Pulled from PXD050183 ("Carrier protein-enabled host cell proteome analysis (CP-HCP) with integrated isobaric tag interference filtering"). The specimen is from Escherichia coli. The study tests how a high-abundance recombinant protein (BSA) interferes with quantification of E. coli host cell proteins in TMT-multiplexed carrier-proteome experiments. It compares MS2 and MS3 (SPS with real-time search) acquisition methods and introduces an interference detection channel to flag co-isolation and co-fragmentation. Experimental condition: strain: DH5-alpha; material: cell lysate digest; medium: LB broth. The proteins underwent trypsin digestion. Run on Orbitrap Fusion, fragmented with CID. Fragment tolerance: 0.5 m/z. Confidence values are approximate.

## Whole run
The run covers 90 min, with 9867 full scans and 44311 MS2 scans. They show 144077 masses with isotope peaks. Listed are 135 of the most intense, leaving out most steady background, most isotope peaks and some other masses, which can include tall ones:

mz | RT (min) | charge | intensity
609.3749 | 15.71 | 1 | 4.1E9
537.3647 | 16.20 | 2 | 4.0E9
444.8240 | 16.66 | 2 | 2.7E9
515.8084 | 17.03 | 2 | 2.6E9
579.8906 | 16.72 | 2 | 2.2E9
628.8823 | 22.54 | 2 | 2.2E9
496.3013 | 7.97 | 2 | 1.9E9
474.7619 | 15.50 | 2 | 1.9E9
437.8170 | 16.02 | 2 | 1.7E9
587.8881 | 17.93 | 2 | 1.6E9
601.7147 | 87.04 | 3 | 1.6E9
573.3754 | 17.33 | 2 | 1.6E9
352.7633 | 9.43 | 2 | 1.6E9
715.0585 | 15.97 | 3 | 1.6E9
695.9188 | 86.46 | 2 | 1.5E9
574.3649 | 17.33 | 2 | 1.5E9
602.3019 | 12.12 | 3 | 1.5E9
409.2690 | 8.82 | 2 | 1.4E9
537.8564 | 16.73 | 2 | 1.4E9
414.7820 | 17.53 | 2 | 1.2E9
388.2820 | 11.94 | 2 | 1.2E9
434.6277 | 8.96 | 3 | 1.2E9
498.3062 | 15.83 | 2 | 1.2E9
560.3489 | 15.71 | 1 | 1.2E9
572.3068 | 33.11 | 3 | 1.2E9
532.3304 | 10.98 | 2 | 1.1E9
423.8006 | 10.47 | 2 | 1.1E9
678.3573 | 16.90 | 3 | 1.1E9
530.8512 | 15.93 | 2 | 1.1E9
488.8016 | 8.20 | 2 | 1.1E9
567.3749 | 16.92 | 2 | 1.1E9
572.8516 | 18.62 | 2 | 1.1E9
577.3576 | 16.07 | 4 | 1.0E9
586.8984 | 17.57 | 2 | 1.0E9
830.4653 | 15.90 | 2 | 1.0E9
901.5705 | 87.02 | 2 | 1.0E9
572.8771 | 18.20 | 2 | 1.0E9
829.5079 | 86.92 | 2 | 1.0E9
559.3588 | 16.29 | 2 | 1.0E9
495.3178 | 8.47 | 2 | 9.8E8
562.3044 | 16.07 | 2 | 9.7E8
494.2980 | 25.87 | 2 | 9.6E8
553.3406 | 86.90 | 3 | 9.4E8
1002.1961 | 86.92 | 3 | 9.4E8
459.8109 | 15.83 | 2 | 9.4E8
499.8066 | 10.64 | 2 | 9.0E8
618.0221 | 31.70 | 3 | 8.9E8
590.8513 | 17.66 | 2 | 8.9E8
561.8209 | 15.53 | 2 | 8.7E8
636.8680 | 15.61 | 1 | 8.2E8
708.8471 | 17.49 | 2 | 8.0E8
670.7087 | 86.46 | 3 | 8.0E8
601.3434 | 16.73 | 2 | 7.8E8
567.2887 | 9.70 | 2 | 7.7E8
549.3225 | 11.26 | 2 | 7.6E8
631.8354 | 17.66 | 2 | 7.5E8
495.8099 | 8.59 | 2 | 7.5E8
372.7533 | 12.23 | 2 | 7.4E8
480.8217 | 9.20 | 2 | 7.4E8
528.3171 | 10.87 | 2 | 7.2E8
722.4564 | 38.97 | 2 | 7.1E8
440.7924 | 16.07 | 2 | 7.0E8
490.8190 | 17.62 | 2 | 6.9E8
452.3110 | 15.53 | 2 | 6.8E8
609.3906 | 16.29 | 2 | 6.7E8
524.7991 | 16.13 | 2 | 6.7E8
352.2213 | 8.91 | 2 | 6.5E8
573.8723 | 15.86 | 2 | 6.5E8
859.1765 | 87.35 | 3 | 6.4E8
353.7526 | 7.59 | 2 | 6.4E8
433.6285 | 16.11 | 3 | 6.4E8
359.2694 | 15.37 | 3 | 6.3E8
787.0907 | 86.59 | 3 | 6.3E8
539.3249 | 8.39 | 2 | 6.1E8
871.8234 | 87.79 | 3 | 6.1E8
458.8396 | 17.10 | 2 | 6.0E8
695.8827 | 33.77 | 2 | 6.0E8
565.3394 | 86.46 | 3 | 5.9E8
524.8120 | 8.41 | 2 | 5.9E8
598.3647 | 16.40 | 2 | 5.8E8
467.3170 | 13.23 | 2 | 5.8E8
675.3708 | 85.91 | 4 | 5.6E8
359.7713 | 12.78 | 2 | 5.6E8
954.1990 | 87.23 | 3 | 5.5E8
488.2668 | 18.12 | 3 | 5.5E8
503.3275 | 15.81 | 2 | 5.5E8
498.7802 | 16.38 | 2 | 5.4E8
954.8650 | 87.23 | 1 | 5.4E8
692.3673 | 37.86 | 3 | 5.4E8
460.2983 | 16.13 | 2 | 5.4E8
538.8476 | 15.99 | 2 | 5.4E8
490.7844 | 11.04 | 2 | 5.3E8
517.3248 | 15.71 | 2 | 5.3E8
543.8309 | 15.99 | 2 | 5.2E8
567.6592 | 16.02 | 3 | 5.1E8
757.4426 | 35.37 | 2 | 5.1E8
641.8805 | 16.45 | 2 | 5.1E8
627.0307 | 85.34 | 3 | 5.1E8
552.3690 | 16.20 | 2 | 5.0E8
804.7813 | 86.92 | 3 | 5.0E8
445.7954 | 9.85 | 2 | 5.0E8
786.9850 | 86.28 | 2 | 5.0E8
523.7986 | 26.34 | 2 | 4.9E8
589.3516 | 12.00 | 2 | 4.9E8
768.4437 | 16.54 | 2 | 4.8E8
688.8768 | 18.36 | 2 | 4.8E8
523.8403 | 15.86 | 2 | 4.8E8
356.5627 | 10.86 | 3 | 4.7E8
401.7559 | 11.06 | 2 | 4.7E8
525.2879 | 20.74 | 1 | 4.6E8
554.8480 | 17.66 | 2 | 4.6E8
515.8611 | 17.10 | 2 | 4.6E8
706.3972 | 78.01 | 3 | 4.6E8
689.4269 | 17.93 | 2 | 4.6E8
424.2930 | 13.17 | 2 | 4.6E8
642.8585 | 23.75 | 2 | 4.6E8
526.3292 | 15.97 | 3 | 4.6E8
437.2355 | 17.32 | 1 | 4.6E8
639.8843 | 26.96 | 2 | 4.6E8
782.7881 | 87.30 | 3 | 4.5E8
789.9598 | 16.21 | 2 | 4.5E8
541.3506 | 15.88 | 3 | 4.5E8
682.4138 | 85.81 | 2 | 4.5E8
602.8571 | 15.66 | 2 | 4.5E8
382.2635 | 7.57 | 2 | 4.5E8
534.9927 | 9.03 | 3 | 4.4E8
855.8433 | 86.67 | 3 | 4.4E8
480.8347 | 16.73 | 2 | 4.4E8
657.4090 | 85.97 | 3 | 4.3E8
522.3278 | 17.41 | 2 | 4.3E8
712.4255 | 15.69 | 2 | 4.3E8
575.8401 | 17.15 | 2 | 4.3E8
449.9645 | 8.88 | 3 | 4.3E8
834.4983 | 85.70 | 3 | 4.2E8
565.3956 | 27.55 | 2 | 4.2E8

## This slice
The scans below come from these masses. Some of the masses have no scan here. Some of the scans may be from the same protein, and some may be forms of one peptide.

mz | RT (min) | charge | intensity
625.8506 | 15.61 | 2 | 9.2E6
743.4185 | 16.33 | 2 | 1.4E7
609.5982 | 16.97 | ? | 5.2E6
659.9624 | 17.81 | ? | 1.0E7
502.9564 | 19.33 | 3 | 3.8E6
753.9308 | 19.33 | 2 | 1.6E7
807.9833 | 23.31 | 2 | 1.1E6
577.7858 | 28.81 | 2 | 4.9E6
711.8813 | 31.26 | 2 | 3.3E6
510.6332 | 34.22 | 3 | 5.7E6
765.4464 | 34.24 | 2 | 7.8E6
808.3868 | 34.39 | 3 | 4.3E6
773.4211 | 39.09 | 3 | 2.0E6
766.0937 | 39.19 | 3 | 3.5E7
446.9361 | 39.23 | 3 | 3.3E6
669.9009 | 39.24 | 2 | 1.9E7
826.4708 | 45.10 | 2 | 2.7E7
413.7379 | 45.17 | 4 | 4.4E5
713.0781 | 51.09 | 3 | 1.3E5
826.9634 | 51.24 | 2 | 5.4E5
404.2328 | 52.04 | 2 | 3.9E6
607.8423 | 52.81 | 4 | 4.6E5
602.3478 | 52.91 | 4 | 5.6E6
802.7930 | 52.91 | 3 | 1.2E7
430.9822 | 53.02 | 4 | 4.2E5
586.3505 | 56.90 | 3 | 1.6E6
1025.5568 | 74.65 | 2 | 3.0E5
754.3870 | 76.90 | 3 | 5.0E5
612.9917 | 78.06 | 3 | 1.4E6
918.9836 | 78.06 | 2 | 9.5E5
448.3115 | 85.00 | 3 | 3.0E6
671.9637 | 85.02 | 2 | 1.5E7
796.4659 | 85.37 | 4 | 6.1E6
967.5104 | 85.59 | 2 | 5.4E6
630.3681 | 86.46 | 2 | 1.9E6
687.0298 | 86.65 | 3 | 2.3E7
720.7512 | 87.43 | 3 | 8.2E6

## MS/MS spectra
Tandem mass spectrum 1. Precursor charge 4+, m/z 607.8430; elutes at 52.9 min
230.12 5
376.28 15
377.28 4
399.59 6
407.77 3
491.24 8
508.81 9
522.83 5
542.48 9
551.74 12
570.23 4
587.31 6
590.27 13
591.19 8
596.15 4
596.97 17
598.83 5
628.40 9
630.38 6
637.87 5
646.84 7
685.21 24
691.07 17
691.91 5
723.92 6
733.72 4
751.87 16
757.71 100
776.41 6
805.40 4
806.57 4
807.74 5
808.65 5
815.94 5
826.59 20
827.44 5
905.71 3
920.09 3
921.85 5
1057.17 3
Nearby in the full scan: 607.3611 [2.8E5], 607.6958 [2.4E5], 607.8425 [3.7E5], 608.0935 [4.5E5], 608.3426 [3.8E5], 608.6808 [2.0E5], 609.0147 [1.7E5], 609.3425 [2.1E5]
Matches:
* (tmt)-K(tmt)LNTEETVQEWVDK(tmt) and a sodium ion in place of a proton (+21.982 Da), position not fixed by the fragments: fairly confident, 90%
Ion assignments:
ion	m/z
y(1)	376.28
y(1) 13C	377.28
b(3)++	407.77
y(2)	491.24
b(5)++	522.83
y(3)	590.27
y(8)++	628.40
b(7)++	637.87
b(9)++	751.87
y(10)++	757.71
y(4)	776.41
y(11)++	807.74
b(11)++	920.09

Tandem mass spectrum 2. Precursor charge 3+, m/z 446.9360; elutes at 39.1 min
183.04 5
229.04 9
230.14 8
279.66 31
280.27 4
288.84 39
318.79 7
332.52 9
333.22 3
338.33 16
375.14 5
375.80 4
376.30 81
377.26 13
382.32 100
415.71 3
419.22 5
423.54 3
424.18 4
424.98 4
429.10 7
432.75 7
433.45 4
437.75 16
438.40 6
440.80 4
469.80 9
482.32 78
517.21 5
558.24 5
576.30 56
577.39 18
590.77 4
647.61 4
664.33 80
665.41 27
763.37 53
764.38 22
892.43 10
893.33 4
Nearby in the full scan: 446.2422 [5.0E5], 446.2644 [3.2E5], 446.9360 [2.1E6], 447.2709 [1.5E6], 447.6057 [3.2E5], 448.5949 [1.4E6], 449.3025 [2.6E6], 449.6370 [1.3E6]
Matches:
* (tmt)-TWFVEAK(tmt): confident, 98%
Ion assignments:
ion	m/z
y(3)++	288.84
y(4)++	338.33
y(1)	376.30
y(1) 13C	377.26
b(4)++	382.32
b(5)-H2O++	437.75
b(6)++	482.32
b(2)	517.21
y(3)-H2O	558.24
y(3)	576.30
y(3) 13C	577.39
b(3)	664.33
b(3) 13C	665.41
b(4)	763.37
b(4) 13C	764.38
b(5)	892.43
b(5) 13C	893.33

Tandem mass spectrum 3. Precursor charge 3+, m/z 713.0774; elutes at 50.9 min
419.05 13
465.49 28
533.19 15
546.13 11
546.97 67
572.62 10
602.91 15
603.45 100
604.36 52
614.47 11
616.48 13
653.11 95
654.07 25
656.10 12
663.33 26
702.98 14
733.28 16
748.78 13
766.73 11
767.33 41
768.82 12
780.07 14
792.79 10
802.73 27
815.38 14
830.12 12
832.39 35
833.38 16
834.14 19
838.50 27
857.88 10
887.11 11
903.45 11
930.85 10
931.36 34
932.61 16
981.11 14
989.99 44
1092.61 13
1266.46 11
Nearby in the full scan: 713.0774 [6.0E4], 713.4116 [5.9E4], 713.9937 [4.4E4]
Matches:
* (tmt)-K(tmt)NVEYLVVEAAGETR at M+1: tentative, 60%
* (tmt)-K(tmt)N(deam)VEYLVVEAAGETR: doubtful, 10%
Ion assignments under the best match:
ion	m/z
b(4)++	465.49
y(5)	533.19
b(5)++	546.97
b(6)++	603.45
b(7)++	653.11
y(7)	733.28
b(9)++	767.33
b(10)++	802.73
y(8)-NH3	815.38
y(8)	832.39
y(8) 13C	833.38
b(13)++	930.85
y(9)	931.36
b(5)	1092.61

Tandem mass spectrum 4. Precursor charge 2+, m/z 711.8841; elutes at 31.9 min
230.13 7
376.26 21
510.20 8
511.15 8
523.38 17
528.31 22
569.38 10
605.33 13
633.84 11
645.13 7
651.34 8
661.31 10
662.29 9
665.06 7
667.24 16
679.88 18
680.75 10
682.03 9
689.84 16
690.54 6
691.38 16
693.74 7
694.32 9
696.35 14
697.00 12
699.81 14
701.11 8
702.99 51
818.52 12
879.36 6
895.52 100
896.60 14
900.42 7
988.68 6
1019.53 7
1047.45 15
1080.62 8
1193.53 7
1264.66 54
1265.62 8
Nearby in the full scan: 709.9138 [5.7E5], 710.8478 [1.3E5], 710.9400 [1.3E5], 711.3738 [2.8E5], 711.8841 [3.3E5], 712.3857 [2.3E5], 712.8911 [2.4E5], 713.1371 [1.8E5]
Matches:
* GGDLGQPFQFK(tmt): confident, 99%
Ion assignments:
ion	m/z
b(3)	230.13
y(1)	376.26
b(6)-H2O	510.20
y(2)	523.38
b(6)	528.31
y(3)	651.34
precursor-H2O++	702.99
y(5)	895.52
y(5) 13C	896.60
b(9)	900.42
a(10)	1019.53
b(10)	1047.45
y(7)	1080.62

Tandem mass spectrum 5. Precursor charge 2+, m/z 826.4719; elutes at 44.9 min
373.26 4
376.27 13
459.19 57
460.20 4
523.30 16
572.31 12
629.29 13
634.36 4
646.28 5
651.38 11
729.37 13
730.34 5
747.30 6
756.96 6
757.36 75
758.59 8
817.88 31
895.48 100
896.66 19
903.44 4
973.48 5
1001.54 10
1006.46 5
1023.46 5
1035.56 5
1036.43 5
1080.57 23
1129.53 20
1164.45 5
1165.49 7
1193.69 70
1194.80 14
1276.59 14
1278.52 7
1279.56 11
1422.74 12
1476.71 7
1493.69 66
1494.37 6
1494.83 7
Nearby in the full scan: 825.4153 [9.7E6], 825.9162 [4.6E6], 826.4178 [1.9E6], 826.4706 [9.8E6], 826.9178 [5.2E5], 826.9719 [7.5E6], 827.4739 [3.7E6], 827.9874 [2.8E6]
Relative to scan 4, the neutral mass is about 229.18 Da heavier. The peaks in common include scan 4's y(1), y(2), y(3), y(5) and y(7). Moved by the same mass: scan 4's b(3) to 459.19, b(6) to 757.36, b(9) to 1129.53, b(10) to 1276.59.
Matches:
* (tmt)-GGDLGQPFQFK(tmt): confident, 99%
Ion assignments:
ion	m/z
y(1)	376.27
b(3)	459.19
b(3) 13C	460.20
y(2)	523.30
b(4)	572.31
b(5)	629.29
y(3)-NH3	634.36
y(3)	651.38
a(6)	729.37
b(6)	757.36
precursor-H2O++	817.88
y(5)	895.48
y(5) 13C	896.66
a(8)	973.48
b(8)	1001.54
y(6)-NH3	1006.46
y(6)	1023.46
y(7)	1080.57
b(9)	1129.53
y(8)	1193.69
y(8) 13C	1194.80
b(10)	1276.59

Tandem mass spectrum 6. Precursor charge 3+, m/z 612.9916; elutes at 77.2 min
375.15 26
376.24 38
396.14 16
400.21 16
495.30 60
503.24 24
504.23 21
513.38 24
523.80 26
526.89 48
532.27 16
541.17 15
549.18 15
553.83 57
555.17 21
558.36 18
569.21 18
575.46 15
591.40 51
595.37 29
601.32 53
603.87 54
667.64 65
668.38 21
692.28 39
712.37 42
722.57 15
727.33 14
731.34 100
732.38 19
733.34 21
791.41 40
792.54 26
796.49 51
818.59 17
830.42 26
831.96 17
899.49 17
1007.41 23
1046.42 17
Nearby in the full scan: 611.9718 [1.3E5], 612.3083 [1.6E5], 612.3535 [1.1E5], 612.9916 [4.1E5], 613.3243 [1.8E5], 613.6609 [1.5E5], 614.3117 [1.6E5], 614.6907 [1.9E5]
Matches:
* (tmt)-SFDIVSEVDLQEAR: fairly confident, 90%
Ion assignments:
ion	m/z
y(3)	375.15
b(7)-H2O++	495.30
y(4)	503.24
y(9)++	523.80
b(8)++	553.83
b(10)++	667.64
b(4)	692.28
y(6)	731.34
y(6) 13C	732.38
b(5)	791.41
b(5) 13C	792.54
b(12)++	796.49
y(7)	830.42
b(13)++	831.96
b(7)	1007.41
y(9)	1046.42

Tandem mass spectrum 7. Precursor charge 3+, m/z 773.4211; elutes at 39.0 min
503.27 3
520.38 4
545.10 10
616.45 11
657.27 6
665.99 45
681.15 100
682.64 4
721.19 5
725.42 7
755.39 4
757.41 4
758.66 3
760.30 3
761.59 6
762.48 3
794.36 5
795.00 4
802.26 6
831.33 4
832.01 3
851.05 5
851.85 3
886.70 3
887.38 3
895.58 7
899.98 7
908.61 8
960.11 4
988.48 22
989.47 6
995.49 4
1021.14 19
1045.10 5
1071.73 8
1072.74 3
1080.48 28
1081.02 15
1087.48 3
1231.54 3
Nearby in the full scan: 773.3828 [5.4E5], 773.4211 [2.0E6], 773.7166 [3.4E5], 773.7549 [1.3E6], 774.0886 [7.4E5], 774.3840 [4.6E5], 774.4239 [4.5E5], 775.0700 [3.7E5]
Matches:
* (tmt)-GIEGSSLDVPENIVHSGK(tmt), carrying a sodium ion in place of a proton (+21.982 Da) at an undetermined site: tentative, 40%
Ion assignments:
ion	m/z
y(3)-NH3	503.27
y(9)++	616.45
y(4)	657.27
y(10)++	665.99
b(12)++	725.42
b(6)	760.30
y(15)++	895.58
b(15)++	899.98
y(16)++	960.11
b(8)	988.48
b(8) 13C	989.47
b(9)	1087.48
y(9)	1231.54

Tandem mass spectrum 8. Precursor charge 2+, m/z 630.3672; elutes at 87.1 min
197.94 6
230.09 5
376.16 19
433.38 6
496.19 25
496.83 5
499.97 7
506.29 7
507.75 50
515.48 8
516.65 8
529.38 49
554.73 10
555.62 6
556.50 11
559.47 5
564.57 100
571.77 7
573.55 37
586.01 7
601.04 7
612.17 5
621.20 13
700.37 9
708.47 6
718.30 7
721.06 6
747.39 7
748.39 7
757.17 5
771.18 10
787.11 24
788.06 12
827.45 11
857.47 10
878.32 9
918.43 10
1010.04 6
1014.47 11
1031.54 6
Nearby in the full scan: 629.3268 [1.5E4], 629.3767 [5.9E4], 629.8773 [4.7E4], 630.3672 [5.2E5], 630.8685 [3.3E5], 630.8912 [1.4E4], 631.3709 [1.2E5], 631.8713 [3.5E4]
Matches: unknown

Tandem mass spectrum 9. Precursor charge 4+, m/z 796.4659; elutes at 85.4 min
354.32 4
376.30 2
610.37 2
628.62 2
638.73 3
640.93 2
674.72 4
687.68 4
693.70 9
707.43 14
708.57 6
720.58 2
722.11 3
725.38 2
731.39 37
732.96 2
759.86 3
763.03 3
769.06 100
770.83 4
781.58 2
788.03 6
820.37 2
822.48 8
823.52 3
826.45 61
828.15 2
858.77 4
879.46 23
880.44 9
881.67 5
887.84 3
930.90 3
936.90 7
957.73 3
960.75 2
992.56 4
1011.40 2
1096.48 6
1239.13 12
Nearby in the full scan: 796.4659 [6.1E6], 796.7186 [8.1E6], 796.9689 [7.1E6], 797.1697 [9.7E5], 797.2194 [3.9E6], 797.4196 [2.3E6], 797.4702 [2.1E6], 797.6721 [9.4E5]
Matches:
* (tmt)-FQQAGHK(tmt)PVALVGGATGLIGDPSFK(tmt): confident, 99%
Ion assignments:
ion	m/z
y(4)++	354.32
y(1)	376.30
y(3)	610.37
b(7)++	628.62
b(17)+++	693.70
y(4)	707.43
y(4) 13C	708.57
b(18)+++	731.39
b(19)+++	769.06
y(5)	822.48
y(5) 13C	823.52
b(21)+++	826.45
y(6)	879.46
y(7)	992.56
b(16)++	1011.40
b(18)++	1096.48
b(21)++	1239.13

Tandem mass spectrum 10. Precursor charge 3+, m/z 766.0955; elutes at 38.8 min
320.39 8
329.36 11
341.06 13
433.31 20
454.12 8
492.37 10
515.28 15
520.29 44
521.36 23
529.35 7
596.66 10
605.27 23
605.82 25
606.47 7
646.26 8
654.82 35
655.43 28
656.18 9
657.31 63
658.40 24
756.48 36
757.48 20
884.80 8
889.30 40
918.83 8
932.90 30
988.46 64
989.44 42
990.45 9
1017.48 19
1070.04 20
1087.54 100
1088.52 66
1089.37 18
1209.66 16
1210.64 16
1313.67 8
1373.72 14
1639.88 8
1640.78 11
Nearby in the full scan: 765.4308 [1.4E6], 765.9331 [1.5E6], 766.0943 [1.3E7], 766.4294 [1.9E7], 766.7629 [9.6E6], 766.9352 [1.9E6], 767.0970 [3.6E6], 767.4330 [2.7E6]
Matches:
* (tmt)-GIEGSSLDVPENIVHSGK(tmt): fairly confident, 90%
Ion assignments:
ion	m/z
y(4)-H2O++	320.39
y(4)++	329.36
y(2)	433.31
y(7)++	492.37
y(3)	520.29
b(3)	529.35
y(9)++	605.82
y(10)++	654.82
y(4)	657.31
y(4) 13C	658.40
y(5)	756.48
y(5) 13C	757.48
y(15)++	884.80
b(15)++	889.30
b(16)++	932.90
b(8)	988.46
b(8) 13C	989.44
b(9)	1087.54
b(9) 13C	1088.52
y(9)	1209.66
b(11)	1313.67
b(14)	1639.88

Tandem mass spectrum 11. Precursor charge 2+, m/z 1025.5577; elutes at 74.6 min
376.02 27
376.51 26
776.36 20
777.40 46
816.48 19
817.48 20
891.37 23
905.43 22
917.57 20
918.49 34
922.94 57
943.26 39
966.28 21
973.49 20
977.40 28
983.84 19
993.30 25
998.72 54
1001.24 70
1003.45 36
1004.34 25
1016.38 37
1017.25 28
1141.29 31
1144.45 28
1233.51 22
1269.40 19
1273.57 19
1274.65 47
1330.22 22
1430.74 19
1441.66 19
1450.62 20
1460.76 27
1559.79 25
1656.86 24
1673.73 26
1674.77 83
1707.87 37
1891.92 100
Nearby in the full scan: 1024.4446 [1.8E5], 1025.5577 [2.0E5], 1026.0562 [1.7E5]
Matches:
* (tmt)-LN(deam)TEETVQEWVDK(tmt): tentative, 45%
* (tmt)-LNTEETVQEWVDK(tmt) at M+1: tentative, 40%
Ion assignments under the best match:
ion	m/z
y(4)	776.36
b(5)	817.48
y(5)	905.43
b(6)	918.49
precursor-H2O++	1016.38
y(8)	1233.51
b(9)	1274.65
b(10)	1460.76
b(11)	1559.79
b(12)-H2O	1656.86
b(12)	1674.77
y(12)	1707.87

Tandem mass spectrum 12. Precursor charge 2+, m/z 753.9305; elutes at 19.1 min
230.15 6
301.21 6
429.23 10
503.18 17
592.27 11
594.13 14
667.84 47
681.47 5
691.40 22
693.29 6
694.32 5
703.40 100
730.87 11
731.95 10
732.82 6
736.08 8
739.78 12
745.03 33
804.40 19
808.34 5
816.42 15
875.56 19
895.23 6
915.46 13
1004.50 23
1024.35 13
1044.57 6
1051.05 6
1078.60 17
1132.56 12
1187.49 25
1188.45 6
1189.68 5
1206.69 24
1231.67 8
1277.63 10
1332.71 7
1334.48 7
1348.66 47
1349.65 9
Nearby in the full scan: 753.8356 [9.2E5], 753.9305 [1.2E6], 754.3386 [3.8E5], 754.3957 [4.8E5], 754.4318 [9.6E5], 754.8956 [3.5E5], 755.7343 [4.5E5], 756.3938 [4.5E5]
Matches:
* (tmt)-AQYVLAEQVTR: confident, 99%
Ion assignments:
ion	m/z
b(1)	301.21
b(2)	429.23
y(4)	503.18
b(3)	592.27
b(4)	691.40
y(6)	703.40
precursor-H2O++	745.03
b(5)	804.40
y(7)	816.42
b(6)	875.56
y(8)	915.46
b(7)	1004.50
y(9)	1078.60
b(8)	1132.56
y(10)	1206.69
b(9)	1231.67
b(10)	1332.71

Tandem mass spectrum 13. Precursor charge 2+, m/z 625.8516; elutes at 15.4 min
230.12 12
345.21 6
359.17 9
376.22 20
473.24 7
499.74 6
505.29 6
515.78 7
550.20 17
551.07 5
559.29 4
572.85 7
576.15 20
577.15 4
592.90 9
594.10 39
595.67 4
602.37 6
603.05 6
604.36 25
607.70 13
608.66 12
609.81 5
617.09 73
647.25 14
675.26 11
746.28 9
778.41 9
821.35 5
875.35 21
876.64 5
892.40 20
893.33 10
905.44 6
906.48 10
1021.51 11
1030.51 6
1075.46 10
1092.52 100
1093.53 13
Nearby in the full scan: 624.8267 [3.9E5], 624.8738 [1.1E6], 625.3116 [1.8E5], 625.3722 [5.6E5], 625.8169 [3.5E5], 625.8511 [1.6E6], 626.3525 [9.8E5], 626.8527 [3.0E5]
Matches:
* (tmt)-ENMAAEK(tmt): confident, 99%
Ion assignments:
ion	m/z
b(1)	359.17
y(1)	376.22
b(2)	473.24
y(2)	505.29
y(3)-NH3	559.29
a(3)	576.15
b(3)	604.36
precursor-H2O++	617.09
y(4)	647.25
b(4)	675.26
b(5)	746.28
y(5)	778.41
b(6)	875.35
y(6)	892.40
y(6) 13C	893.33

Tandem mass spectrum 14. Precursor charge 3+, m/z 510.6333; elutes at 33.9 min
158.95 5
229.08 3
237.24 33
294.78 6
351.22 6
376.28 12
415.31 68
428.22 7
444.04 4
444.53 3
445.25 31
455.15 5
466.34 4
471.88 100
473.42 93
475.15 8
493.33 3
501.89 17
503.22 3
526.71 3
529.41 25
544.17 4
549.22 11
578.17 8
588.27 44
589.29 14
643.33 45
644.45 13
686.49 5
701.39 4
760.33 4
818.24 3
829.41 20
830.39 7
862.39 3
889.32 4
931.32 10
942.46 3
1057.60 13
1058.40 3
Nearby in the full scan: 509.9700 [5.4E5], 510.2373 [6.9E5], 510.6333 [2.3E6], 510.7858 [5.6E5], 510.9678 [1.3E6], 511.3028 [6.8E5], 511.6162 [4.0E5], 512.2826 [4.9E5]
Matches:
* (tmt)-EGGAVWLDPK(tmt): confident, 99%
Ion assignments:
ion	m/z
Imm-W	158.95
y(2)++ or b(3)++	237.24
y(3)++	294.78
y(4)++	351.22
y(1)	376.28
b(6)++	415.31
y(5)++	444.53
a(3)	445.25
b(3)-H2O	455.15
b(7)++	471.88
y(2)	473.42
y(7)++ or b(8)++	529.41
b(4)	544.17
y(8)-NH3++ or y(8)-H2O++	549.22
y(3)	588.27
y(3) 13C	589.29
b(5)	643.33
b(5) 13C	644.45
y(4)	701.39
b(6)	829.41
b(6) 13C	830.39
b(7)	942.46
y(7) or b(8)	1057.60

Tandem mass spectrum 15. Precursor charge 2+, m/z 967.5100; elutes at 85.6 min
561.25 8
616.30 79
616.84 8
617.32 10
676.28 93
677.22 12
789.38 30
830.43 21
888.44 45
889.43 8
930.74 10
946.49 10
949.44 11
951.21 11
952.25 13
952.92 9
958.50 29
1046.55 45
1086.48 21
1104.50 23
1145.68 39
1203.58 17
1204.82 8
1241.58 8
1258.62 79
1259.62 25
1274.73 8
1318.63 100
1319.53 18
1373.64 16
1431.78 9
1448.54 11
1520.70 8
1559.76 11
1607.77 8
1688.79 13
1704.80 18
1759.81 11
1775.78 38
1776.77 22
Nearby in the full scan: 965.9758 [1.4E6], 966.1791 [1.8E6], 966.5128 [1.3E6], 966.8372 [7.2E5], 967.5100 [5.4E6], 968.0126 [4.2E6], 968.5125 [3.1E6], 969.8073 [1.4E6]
Against scan 6, this peptide measures about 97.05 Da heavier. Recurring here: scan 6's y(7) and y(9). Moved by the same mass: that scan's b(4) to 789.38 (b(5) here), b(5) to 888.44 (b(6) here), b(7) to 1104.50 (b(8) here).
Matches:
* (tmt)-PSFDIVSEVDLQEAR: confident, 99%
Ion assignments:
ion	m/z
b(3)	561.25
y(5)	616.30
b(4)	676.28
b(4) 13C	677.22
b(5)	789.38
y(7)	830.43
b(6)	888.44
b(6) 13C	889.43
precursor-H2O++	958.50
y(9)	1046.55
b(8)-H2O	1086.48
b(8)	1104.50
y(10)	1145.68
b(9)	1203.58
y(11)-NH3	1241.58
y(11)	1258.62
y(11) 13C	1259.62
b(10)	1318.63
b(10) 13C	1319.53
y(12)	1373.64
b(11)	1431.78
y(13)	1520.70
b(12)	1559.76
y(14)	1607.77
b(13)	1688.79
b(14)	1759.81

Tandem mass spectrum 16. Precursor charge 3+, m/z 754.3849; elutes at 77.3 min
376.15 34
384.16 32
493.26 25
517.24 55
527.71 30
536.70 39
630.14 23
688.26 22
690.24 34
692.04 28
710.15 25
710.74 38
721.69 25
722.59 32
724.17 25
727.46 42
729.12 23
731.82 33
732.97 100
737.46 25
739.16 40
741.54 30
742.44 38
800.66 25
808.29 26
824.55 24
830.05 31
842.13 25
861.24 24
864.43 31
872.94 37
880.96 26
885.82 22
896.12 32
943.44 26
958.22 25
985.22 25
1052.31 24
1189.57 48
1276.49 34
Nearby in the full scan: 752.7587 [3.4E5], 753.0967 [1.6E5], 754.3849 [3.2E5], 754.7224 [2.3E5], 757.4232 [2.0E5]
Matches:
* (tmt)-ATDLHFASPVNAAAMMAASR: fairly confident, 90%
Ion assignments:
ion	m/z
b(5)++ or b(2)-H2O	384.16
b(7)++	493.26
b(3)	517.24
b(8)++	536.70
b(4) or y(13)-H2O++	630.14
b(11)++	692.04
b(12)++	727.46
y(7)	737.46
y(8)	808.29
y(9)-H2O	861.24
b(15)++	864.43
y(17)++	872.94
y(12)	1189.57
y(13)	1276.49

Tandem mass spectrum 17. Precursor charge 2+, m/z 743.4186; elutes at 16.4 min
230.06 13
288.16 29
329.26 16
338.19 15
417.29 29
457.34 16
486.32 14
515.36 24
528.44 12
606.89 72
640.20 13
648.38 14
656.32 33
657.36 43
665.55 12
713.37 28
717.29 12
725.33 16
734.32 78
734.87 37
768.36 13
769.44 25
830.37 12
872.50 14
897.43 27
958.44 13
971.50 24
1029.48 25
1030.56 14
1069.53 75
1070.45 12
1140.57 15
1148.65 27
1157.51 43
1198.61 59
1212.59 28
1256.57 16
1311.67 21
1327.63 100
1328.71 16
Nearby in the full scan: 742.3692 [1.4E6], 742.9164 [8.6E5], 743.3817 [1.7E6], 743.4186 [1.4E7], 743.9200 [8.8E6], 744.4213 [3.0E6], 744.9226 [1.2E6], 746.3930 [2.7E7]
Matches:
* (tmt)-VQAQIQGDEIR: confident, 99%
Ion assignments:
ion	m/z
y(2)	288.16
b(1)	329.26
y(3)	417.29
b(2)	457.34
y(9)++	515.36
b(3)	528.44
b(4)	656.32
y(6)	717.29
precursor-H2O++	734.32
b(5)	769.44
y(7)	830.37
b(6)	897.43
y(8)	958.44
y(9)	1029.48
y(9) 13C	1030.56
b(8)	1069.53
b(8) 13C	1070.45
y(10)-NH3	1140.57
y(10)	1157.51
b(9)	1198.61
b(10)	1311.67

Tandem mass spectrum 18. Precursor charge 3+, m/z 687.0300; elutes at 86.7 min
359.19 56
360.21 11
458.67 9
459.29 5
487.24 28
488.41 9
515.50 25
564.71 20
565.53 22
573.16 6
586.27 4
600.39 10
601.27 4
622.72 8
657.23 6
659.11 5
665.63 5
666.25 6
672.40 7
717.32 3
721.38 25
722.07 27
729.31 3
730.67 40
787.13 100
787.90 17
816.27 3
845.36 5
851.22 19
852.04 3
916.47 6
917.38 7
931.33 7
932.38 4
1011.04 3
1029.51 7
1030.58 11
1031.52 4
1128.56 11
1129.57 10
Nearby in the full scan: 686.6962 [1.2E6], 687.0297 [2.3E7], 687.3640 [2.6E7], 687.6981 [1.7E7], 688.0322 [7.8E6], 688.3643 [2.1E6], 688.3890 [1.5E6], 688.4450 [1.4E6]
Matches:
* (tmt)-GADLMQALVDSELQPSR: confident, 99%
Ion assignments:
ion	m/z
y(3)	359.19
y(3) 13C	360.21
b(7)++	458.67
y(4)	487.24
y(4) 13C	488.41
b(8)++	515.50
b(9)++	564.71
b(4)	586.27
y(5)	600.39
y(5) 13C	601.27
b(10)++	622.72
b(5)	717.32
b(12)-H2O++	721.38
y(6)	729.31
b(12)++	730.67
b(13)++	787.13
y(7)	816.27
b(6)	845.36
b(14)++ or y(15)++	851.22
b(7)	916.47
y(8)	931.33
y(8) 13C	932.38
b(8)	1029.51
y(9)	1030.58
y(9) 13C	1031.52
b(9)	1128.56

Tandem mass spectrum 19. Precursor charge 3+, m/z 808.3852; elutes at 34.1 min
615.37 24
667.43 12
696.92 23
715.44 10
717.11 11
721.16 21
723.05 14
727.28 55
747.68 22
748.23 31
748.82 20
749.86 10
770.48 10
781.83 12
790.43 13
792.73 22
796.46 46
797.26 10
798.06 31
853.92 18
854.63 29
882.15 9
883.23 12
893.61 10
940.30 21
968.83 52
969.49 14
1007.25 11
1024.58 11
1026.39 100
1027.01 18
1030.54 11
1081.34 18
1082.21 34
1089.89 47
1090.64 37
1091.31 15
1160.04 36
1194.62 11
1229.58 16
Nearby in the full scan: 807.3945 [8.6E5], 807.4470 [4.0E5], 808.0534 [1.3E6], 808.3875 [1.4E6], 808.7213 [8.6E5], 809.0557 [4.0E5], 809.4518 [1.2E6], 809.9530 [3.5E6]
Matches: unassigned

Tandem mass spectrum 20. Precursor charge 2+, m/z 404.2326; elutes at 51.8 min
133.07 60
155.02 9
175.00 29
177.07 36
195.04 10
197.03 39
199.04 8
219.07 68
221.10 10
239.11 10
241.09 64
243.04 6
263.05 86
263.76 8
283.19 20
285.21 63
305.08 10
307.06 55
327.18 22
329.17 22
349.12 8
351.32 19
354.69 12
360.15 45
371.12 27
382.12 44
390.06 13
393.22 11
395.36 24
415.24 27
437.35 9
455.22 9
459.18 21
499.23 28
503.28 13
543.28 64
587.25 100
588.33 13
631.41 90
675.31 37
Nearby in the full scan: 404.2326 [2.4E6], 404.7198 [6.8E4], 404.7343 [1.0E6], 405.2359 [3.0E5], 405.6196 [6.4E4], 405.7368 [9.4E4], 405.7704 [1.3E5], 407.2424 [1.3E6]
Matches: unassigned

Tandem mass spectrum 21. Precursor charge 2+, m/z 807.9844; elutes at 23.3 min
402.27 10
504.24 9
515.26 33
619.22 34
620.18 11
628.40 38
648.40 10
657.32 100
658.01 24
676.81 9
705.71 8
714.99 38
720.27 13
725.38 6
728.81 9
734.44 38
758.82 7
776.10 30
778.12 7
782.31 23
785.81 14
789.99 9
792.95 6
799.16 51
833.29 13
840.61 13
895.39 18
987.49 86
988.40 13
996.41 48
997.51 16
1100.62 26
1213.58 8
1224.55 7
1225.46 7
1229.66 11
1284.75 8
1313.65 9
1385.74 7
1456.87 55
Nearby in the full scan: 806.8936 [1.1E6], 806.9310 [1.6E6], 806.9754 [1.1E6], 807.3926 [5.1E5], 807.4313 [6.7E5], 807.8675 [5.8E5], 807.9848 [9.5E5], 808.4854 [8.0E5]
Matches:
* (tmt)-TAIIPGNVK(tmt)DE: confident, 99%
Ion assignments:
ion	m/z
b(2)	402.27
b(3)	515.26
b(4)	628.40
b(9)++	676.81
b(5)	725.38
b(10)++	734.44
b(6)	782.31
precursor-H2O++	799.16
y(5)	833.29
y(7)	987.49
y(7) 13C	988.40
y(8)	1100.62
y(9)	1213.58
y(10)	1284.75

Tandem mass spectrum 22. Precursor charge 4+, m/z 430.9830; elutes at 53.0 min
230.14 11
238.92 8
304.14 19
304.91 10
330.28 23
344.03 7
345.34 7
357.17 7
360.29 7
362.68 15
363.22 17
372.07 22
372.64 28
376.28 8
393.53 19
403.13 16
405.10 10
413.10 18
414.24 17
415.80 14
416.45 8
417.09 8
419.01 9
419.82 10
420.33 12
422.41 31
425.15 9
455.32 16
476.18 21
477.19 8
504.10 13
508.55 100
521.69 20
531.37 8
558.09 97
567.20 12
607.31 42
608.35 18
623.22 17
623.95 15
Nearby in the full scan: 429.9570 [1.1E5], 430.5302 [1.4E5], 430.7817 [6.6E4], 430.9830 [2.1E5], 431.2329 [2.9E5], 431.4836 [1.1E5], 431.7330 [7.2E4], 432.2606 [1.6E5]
Matches:
* (tmt)-SRDDLQAVMAMVR: fairly confident, 90%
Ion assignments:
ion	m/z
y(4)++	238.92
y(3)	405.10
b(2)-H2O	455.32
y(4)	476.18
y(4) 13C	477.19
b(7)++	508.55
b(8)++	558.09
y(10)++	567.20
y(5)	607.31
y(5) 13C	608.35

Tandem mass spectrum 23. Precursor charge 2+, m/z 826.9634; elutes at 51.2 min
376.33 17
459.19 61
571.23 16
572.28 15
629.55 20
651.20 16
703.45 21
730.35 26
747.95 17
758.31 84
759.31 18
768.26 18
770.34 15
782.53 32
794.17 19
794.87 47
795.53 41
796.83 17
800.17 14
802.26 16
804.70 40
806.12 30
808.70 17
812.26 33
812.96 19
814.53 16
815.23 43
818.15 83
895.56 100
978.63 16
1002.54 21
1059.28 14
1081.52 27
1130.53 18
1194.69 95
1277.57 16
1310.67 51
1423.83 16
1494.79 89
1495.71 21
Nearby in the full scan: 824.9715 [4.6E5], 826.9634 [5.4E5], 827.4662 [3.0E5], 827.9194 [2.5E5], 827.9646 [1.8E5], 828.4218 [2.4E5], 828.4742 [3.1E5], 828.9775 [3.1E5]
Relative to scan 5, this peptide measures about 0.98 Da heavier. The peaks in common include scan 5's b(3), b(4), y(1) and y(5).
Matches:
* (tmt)-GGDLGQ(deam)PFQFK(tmt): confident, 99%
Ion assignments:
ion	m/z
y(1)	376.33
b(3)	459.19
b(4)	572.28
a(6)	730.35
b(6)	758.31
b(6) 13C	759.31
precursor-H2O++	818.15
y(5)	895.56
b(8)	1002.54
y(7)	1081.52
b(9)	1130.53
y(8)	1194.69
b(10)	1277.57

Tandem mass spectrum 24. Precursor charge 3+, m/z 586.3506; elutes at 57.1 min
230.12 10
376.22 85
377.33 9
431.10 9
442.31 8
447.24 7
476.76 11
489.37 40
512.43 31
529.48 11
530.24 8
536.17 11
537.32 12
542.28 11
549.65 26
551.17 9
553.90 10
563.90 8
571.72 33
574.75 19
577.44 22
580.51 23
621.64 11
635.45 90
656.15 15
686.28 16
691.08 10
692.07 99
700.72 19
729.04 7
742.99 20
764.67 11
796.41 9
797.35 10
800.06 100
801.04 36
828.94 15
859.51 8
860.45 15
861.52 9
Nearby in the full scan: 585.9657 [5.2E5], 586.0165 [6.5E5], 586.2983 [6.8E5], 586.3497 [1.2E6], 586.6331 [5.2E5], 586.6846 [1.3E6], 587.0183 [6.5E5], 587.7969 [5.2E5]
Matches: unknown

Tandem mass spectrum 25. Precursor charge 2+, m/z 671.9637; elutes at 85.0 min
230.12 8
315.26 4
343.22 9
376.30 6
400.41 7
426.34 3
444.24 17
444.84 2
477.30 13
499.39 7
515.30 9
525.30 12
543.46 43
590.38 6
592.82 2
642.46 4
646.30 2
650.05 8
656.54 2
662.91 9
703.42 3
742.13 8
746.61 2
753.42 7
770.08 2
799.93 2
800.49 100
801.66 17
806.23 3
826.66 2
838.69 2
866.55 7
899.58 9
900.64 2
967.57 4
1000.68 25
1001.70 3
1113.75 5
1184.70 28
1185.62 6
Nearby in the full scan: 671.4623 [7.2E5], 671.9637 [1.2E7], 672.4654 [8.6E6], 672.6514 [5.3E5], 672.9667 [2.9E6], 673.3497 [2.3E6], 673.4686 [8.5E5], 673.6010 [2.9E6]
Matches:
* (tmt)-LTVPLITK(tmt): confident, 99%
Ion assignments:
ion	m/z
a(1)	315.26
b(1)	343.22
y(1)	376.30
b(2)-H2O	426.34
b(2)	444.24
y(2)	477.30
a(3)	515.30
b(3)-H2O	525.30
b(3)	543.46
y(3)	590.38
precursor-H2O++	662.91
y(4)	703.42
b(5)	753.42
y(5)	800.49
y(5) 13C	801.66
b(6)	866.55
y(6)	899.58
y(6) 13C	900.64
b(7)	967.57
y(7)	1000.68
y(7) 13C	1001.70

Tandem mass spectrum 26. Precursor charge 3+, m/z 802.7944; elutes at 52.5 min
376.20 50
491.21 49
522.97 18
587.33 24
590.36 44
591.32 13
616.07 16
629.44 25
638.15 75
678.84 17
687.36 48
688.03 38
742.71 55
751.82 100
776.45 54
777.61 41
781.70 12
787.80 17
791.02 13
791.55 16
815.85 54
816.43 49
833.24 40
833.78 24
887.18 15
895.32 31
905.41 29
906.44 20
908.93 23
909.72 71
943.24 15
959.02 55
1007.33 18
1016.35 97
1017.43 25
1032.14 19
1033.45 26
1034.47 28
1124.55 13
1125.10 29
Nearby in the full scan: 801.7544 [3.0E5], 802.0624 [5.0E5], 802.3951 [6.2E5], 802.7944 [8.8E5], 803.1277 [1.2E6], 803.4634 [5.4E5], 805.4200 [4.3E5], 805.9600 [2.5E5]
Against scan 1, the neutral mass is about 21.98 Da lighter. Shared peaks include that scan's b(5)++, b(7)++, b(9)++, y(1), y(2), y(3) and y(4). Shifted by that mass, divided by the ion's charge: scan 1's b(11)++ to 908.93.
Matches:
* (tmt)-K(tmt)LNTEETVQEWVDK(tmt): confident, 99%
Ion assignments:
ion	m/z
y(1)	376.20
y(2)	491.21
b(5)++	522.97
b(1)	587.33
y(3)	590.36
y(3) 13C	591.32
b(7)++	638.15
b(8)-NH3++ or b(8)-H2O++	678.84
b(8)++	687.36
b(9)++	751.82
y(4)	776.45
y(11)-H2O++	787.80
b(10)++	815.85
y(5)	905.41
y(5) 13C	906.44
b(11)++	908.93
b(12)++	959.02
y(6)	1033.45

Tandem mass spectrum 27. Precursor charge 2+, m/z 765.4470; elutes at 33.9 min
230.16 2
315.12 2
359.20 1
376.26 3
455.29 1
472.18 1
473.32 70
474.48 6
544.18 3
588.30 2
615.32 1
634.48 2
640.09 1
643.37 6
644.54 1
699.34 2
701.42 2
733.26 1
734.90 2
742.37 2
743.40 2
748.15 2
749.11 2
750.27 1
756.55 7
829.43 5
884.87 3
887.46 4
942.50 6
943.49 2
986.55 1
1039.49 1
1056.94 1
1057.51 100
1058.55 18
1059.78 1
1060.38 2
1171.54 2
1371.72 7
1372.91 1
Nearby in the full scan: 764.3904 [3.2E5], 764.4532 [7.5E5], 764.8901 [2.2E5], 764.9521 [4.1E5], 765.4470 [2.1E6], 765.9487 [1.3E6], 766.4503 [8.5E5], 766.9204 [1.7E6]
Same neutral mass as scan 14, at another charge and at about the same time. The peaks in common include that scan's b(4), b(5), b(6), b(7), y(1), y(2), y(3) and y(4).
Matches:
* (tmt)-EGGAVWLDPK(tmt): confident, 99%
Ion assignments:
ion	m/z
y(1)	376.26
y(2)	473.32
y(2) 13C	474.48
b(4)	544.18
y(3)	588.30
b(5)	643.37
b(5) 13C	644.54
y(4)	701.42
precursor-H2O++	756.55
b(6)	829.43
y(5)	887.46
b(7)	942.50
b(7) 13C	943.49
y(7) or b(8)	1057.51

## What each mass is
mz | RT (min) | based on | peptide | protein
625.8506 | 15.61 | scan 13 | (tmt)-ENMAAEK(tmt) | pdxI
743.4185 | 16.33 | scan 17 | (tmt)-VQAQIQGDEIR | yajQ
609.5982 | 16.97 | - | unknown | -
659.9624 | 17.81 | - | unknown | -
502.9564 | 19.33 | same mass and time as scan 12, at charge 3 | (tmt)-AQYVLAEQVTR | tyrS
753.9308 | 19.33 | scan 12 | (tmt)-AQYVLAEQVTR | tyrS
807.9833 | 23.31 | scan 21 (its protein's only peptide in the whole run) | (tmt)-TAIIPGNVK(tmt)DE | fabR (rests on one peptide)
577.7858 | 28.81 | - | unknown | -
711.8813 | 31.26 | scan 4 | GGDLGQPFQFK(tmt) | yajQ
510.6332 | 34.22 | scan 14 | (tmt)-EGGAVWLDPK(tmt) | tyrS
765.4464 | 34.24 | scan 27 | (tmt)-EGGAVWLDPK(tmt) | tyrS
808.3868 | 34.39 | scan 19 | unknown | -
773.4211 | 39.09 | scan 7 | (tmt)-GIEGSSLDVPENIVHSGK(tmt) with a sodium ion in place of a proton (+21.982 Da); the site is not settled (only a guess) | yajQ, if the peptide is right
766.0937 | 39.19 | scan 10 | (tmt)-GIEGSSLDVPENIVHSGK(tmt) | yajQ
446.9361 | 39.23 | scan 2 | (tmt)-TWFVEAK(tmt) | yajQ
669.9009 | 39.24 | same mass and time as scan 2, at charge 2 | (tmt)-TWFVEAK(tmt) | yajQ
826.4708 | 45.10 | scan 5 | (tmt)-GGDLGQPFQFK(tmt) | yajQ
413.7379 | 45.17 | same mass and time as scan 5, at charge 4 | (tmt)-GGDLGQPFQFK(tmt) | yajQ
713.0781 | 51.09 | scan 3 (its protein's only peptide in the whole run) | (tmt)-K(tmt)NVEYLVVEAAGETR at M+1 (uncertain) | rof, if the peptide is right (rests on one peptide)
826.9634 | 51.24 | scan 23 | (tmt)-GGDLGQ(deam)PFQFK(tmt) | yajQ
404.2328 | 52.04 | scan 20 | unknown | -
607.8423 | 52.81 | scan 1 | (tmt)-K(tmt)LNTEETVQEWVDK(tmt) + a sodium ion in place of a proton (+21.982 Da) (site open) | tyrS
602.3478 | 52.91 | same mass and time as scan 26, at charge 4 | (tmt)-K(tmt)LNTEETVQEWVDK(tmt) | tyrS
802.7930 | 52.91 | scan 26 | (tmt)-K(tmt)LNTEETVQEWVDK(tmt) | tyrS
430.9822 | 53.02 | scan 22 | (tmt)-SRDDLQAVMAMVR | yajQ
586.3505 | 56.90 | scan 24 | unknown | -
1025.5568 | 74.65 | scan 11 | (tmt)-LN(deam)TEETVQEWVDK(tmt) (modification uncertain) | tyrS
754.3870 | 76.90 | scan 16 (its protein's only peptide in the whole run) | (tmt)-ATDLHFASPVNAAAMMAASR | menF (rests on one peptide)
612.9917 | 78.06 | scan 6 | (tmt)-SFDIVSEVDLQEAR | yajQ
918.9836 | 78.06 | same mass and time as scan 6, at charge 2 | (tmt)-SFDIVSEVDLQEAR | yajQ
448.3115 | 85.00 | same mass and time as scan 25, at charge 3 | (tmt)-LTVPLITK(tmt) | tyrS
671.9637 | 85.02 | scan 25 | (tmt)-LTVPLITK(tmt) | tyrS
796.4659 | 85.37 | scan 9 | (tmt)-FQQAGHK(tmt)PVALVGGATGLIGDPSFK(tmt) | tyrS
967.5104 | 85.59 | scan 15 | (tmt)-PSFDIVSEVDLQEAR | yajQ
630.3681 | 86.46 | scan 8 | unknown | -
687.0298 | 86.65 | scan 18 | (tmt)-GADLMQALVDSELQPSR | tyrS
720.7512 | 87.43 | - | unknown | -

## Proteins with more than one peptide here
- Scans 1, 9, 11, 12, 14, 18, 25, 26 and 27: 7 peptides of Tyrosine--tRNA ligase (tyrS, P0AGK0). These scans cover residues 61-85, 90-103, 223-230, 240-249, 299-309 and 356-372 of its 424 residues.
- Scans 2, 4, 5, 6, 10, 15, 17, 22 and 23: 7 peptides of Nucleotide-binding protein YajQ (yajQ, P0A8E9). These scans cover residues 2-16, 73-97, 121-131 and 136-159 of its 163 residues. Scan 7 may belong here too.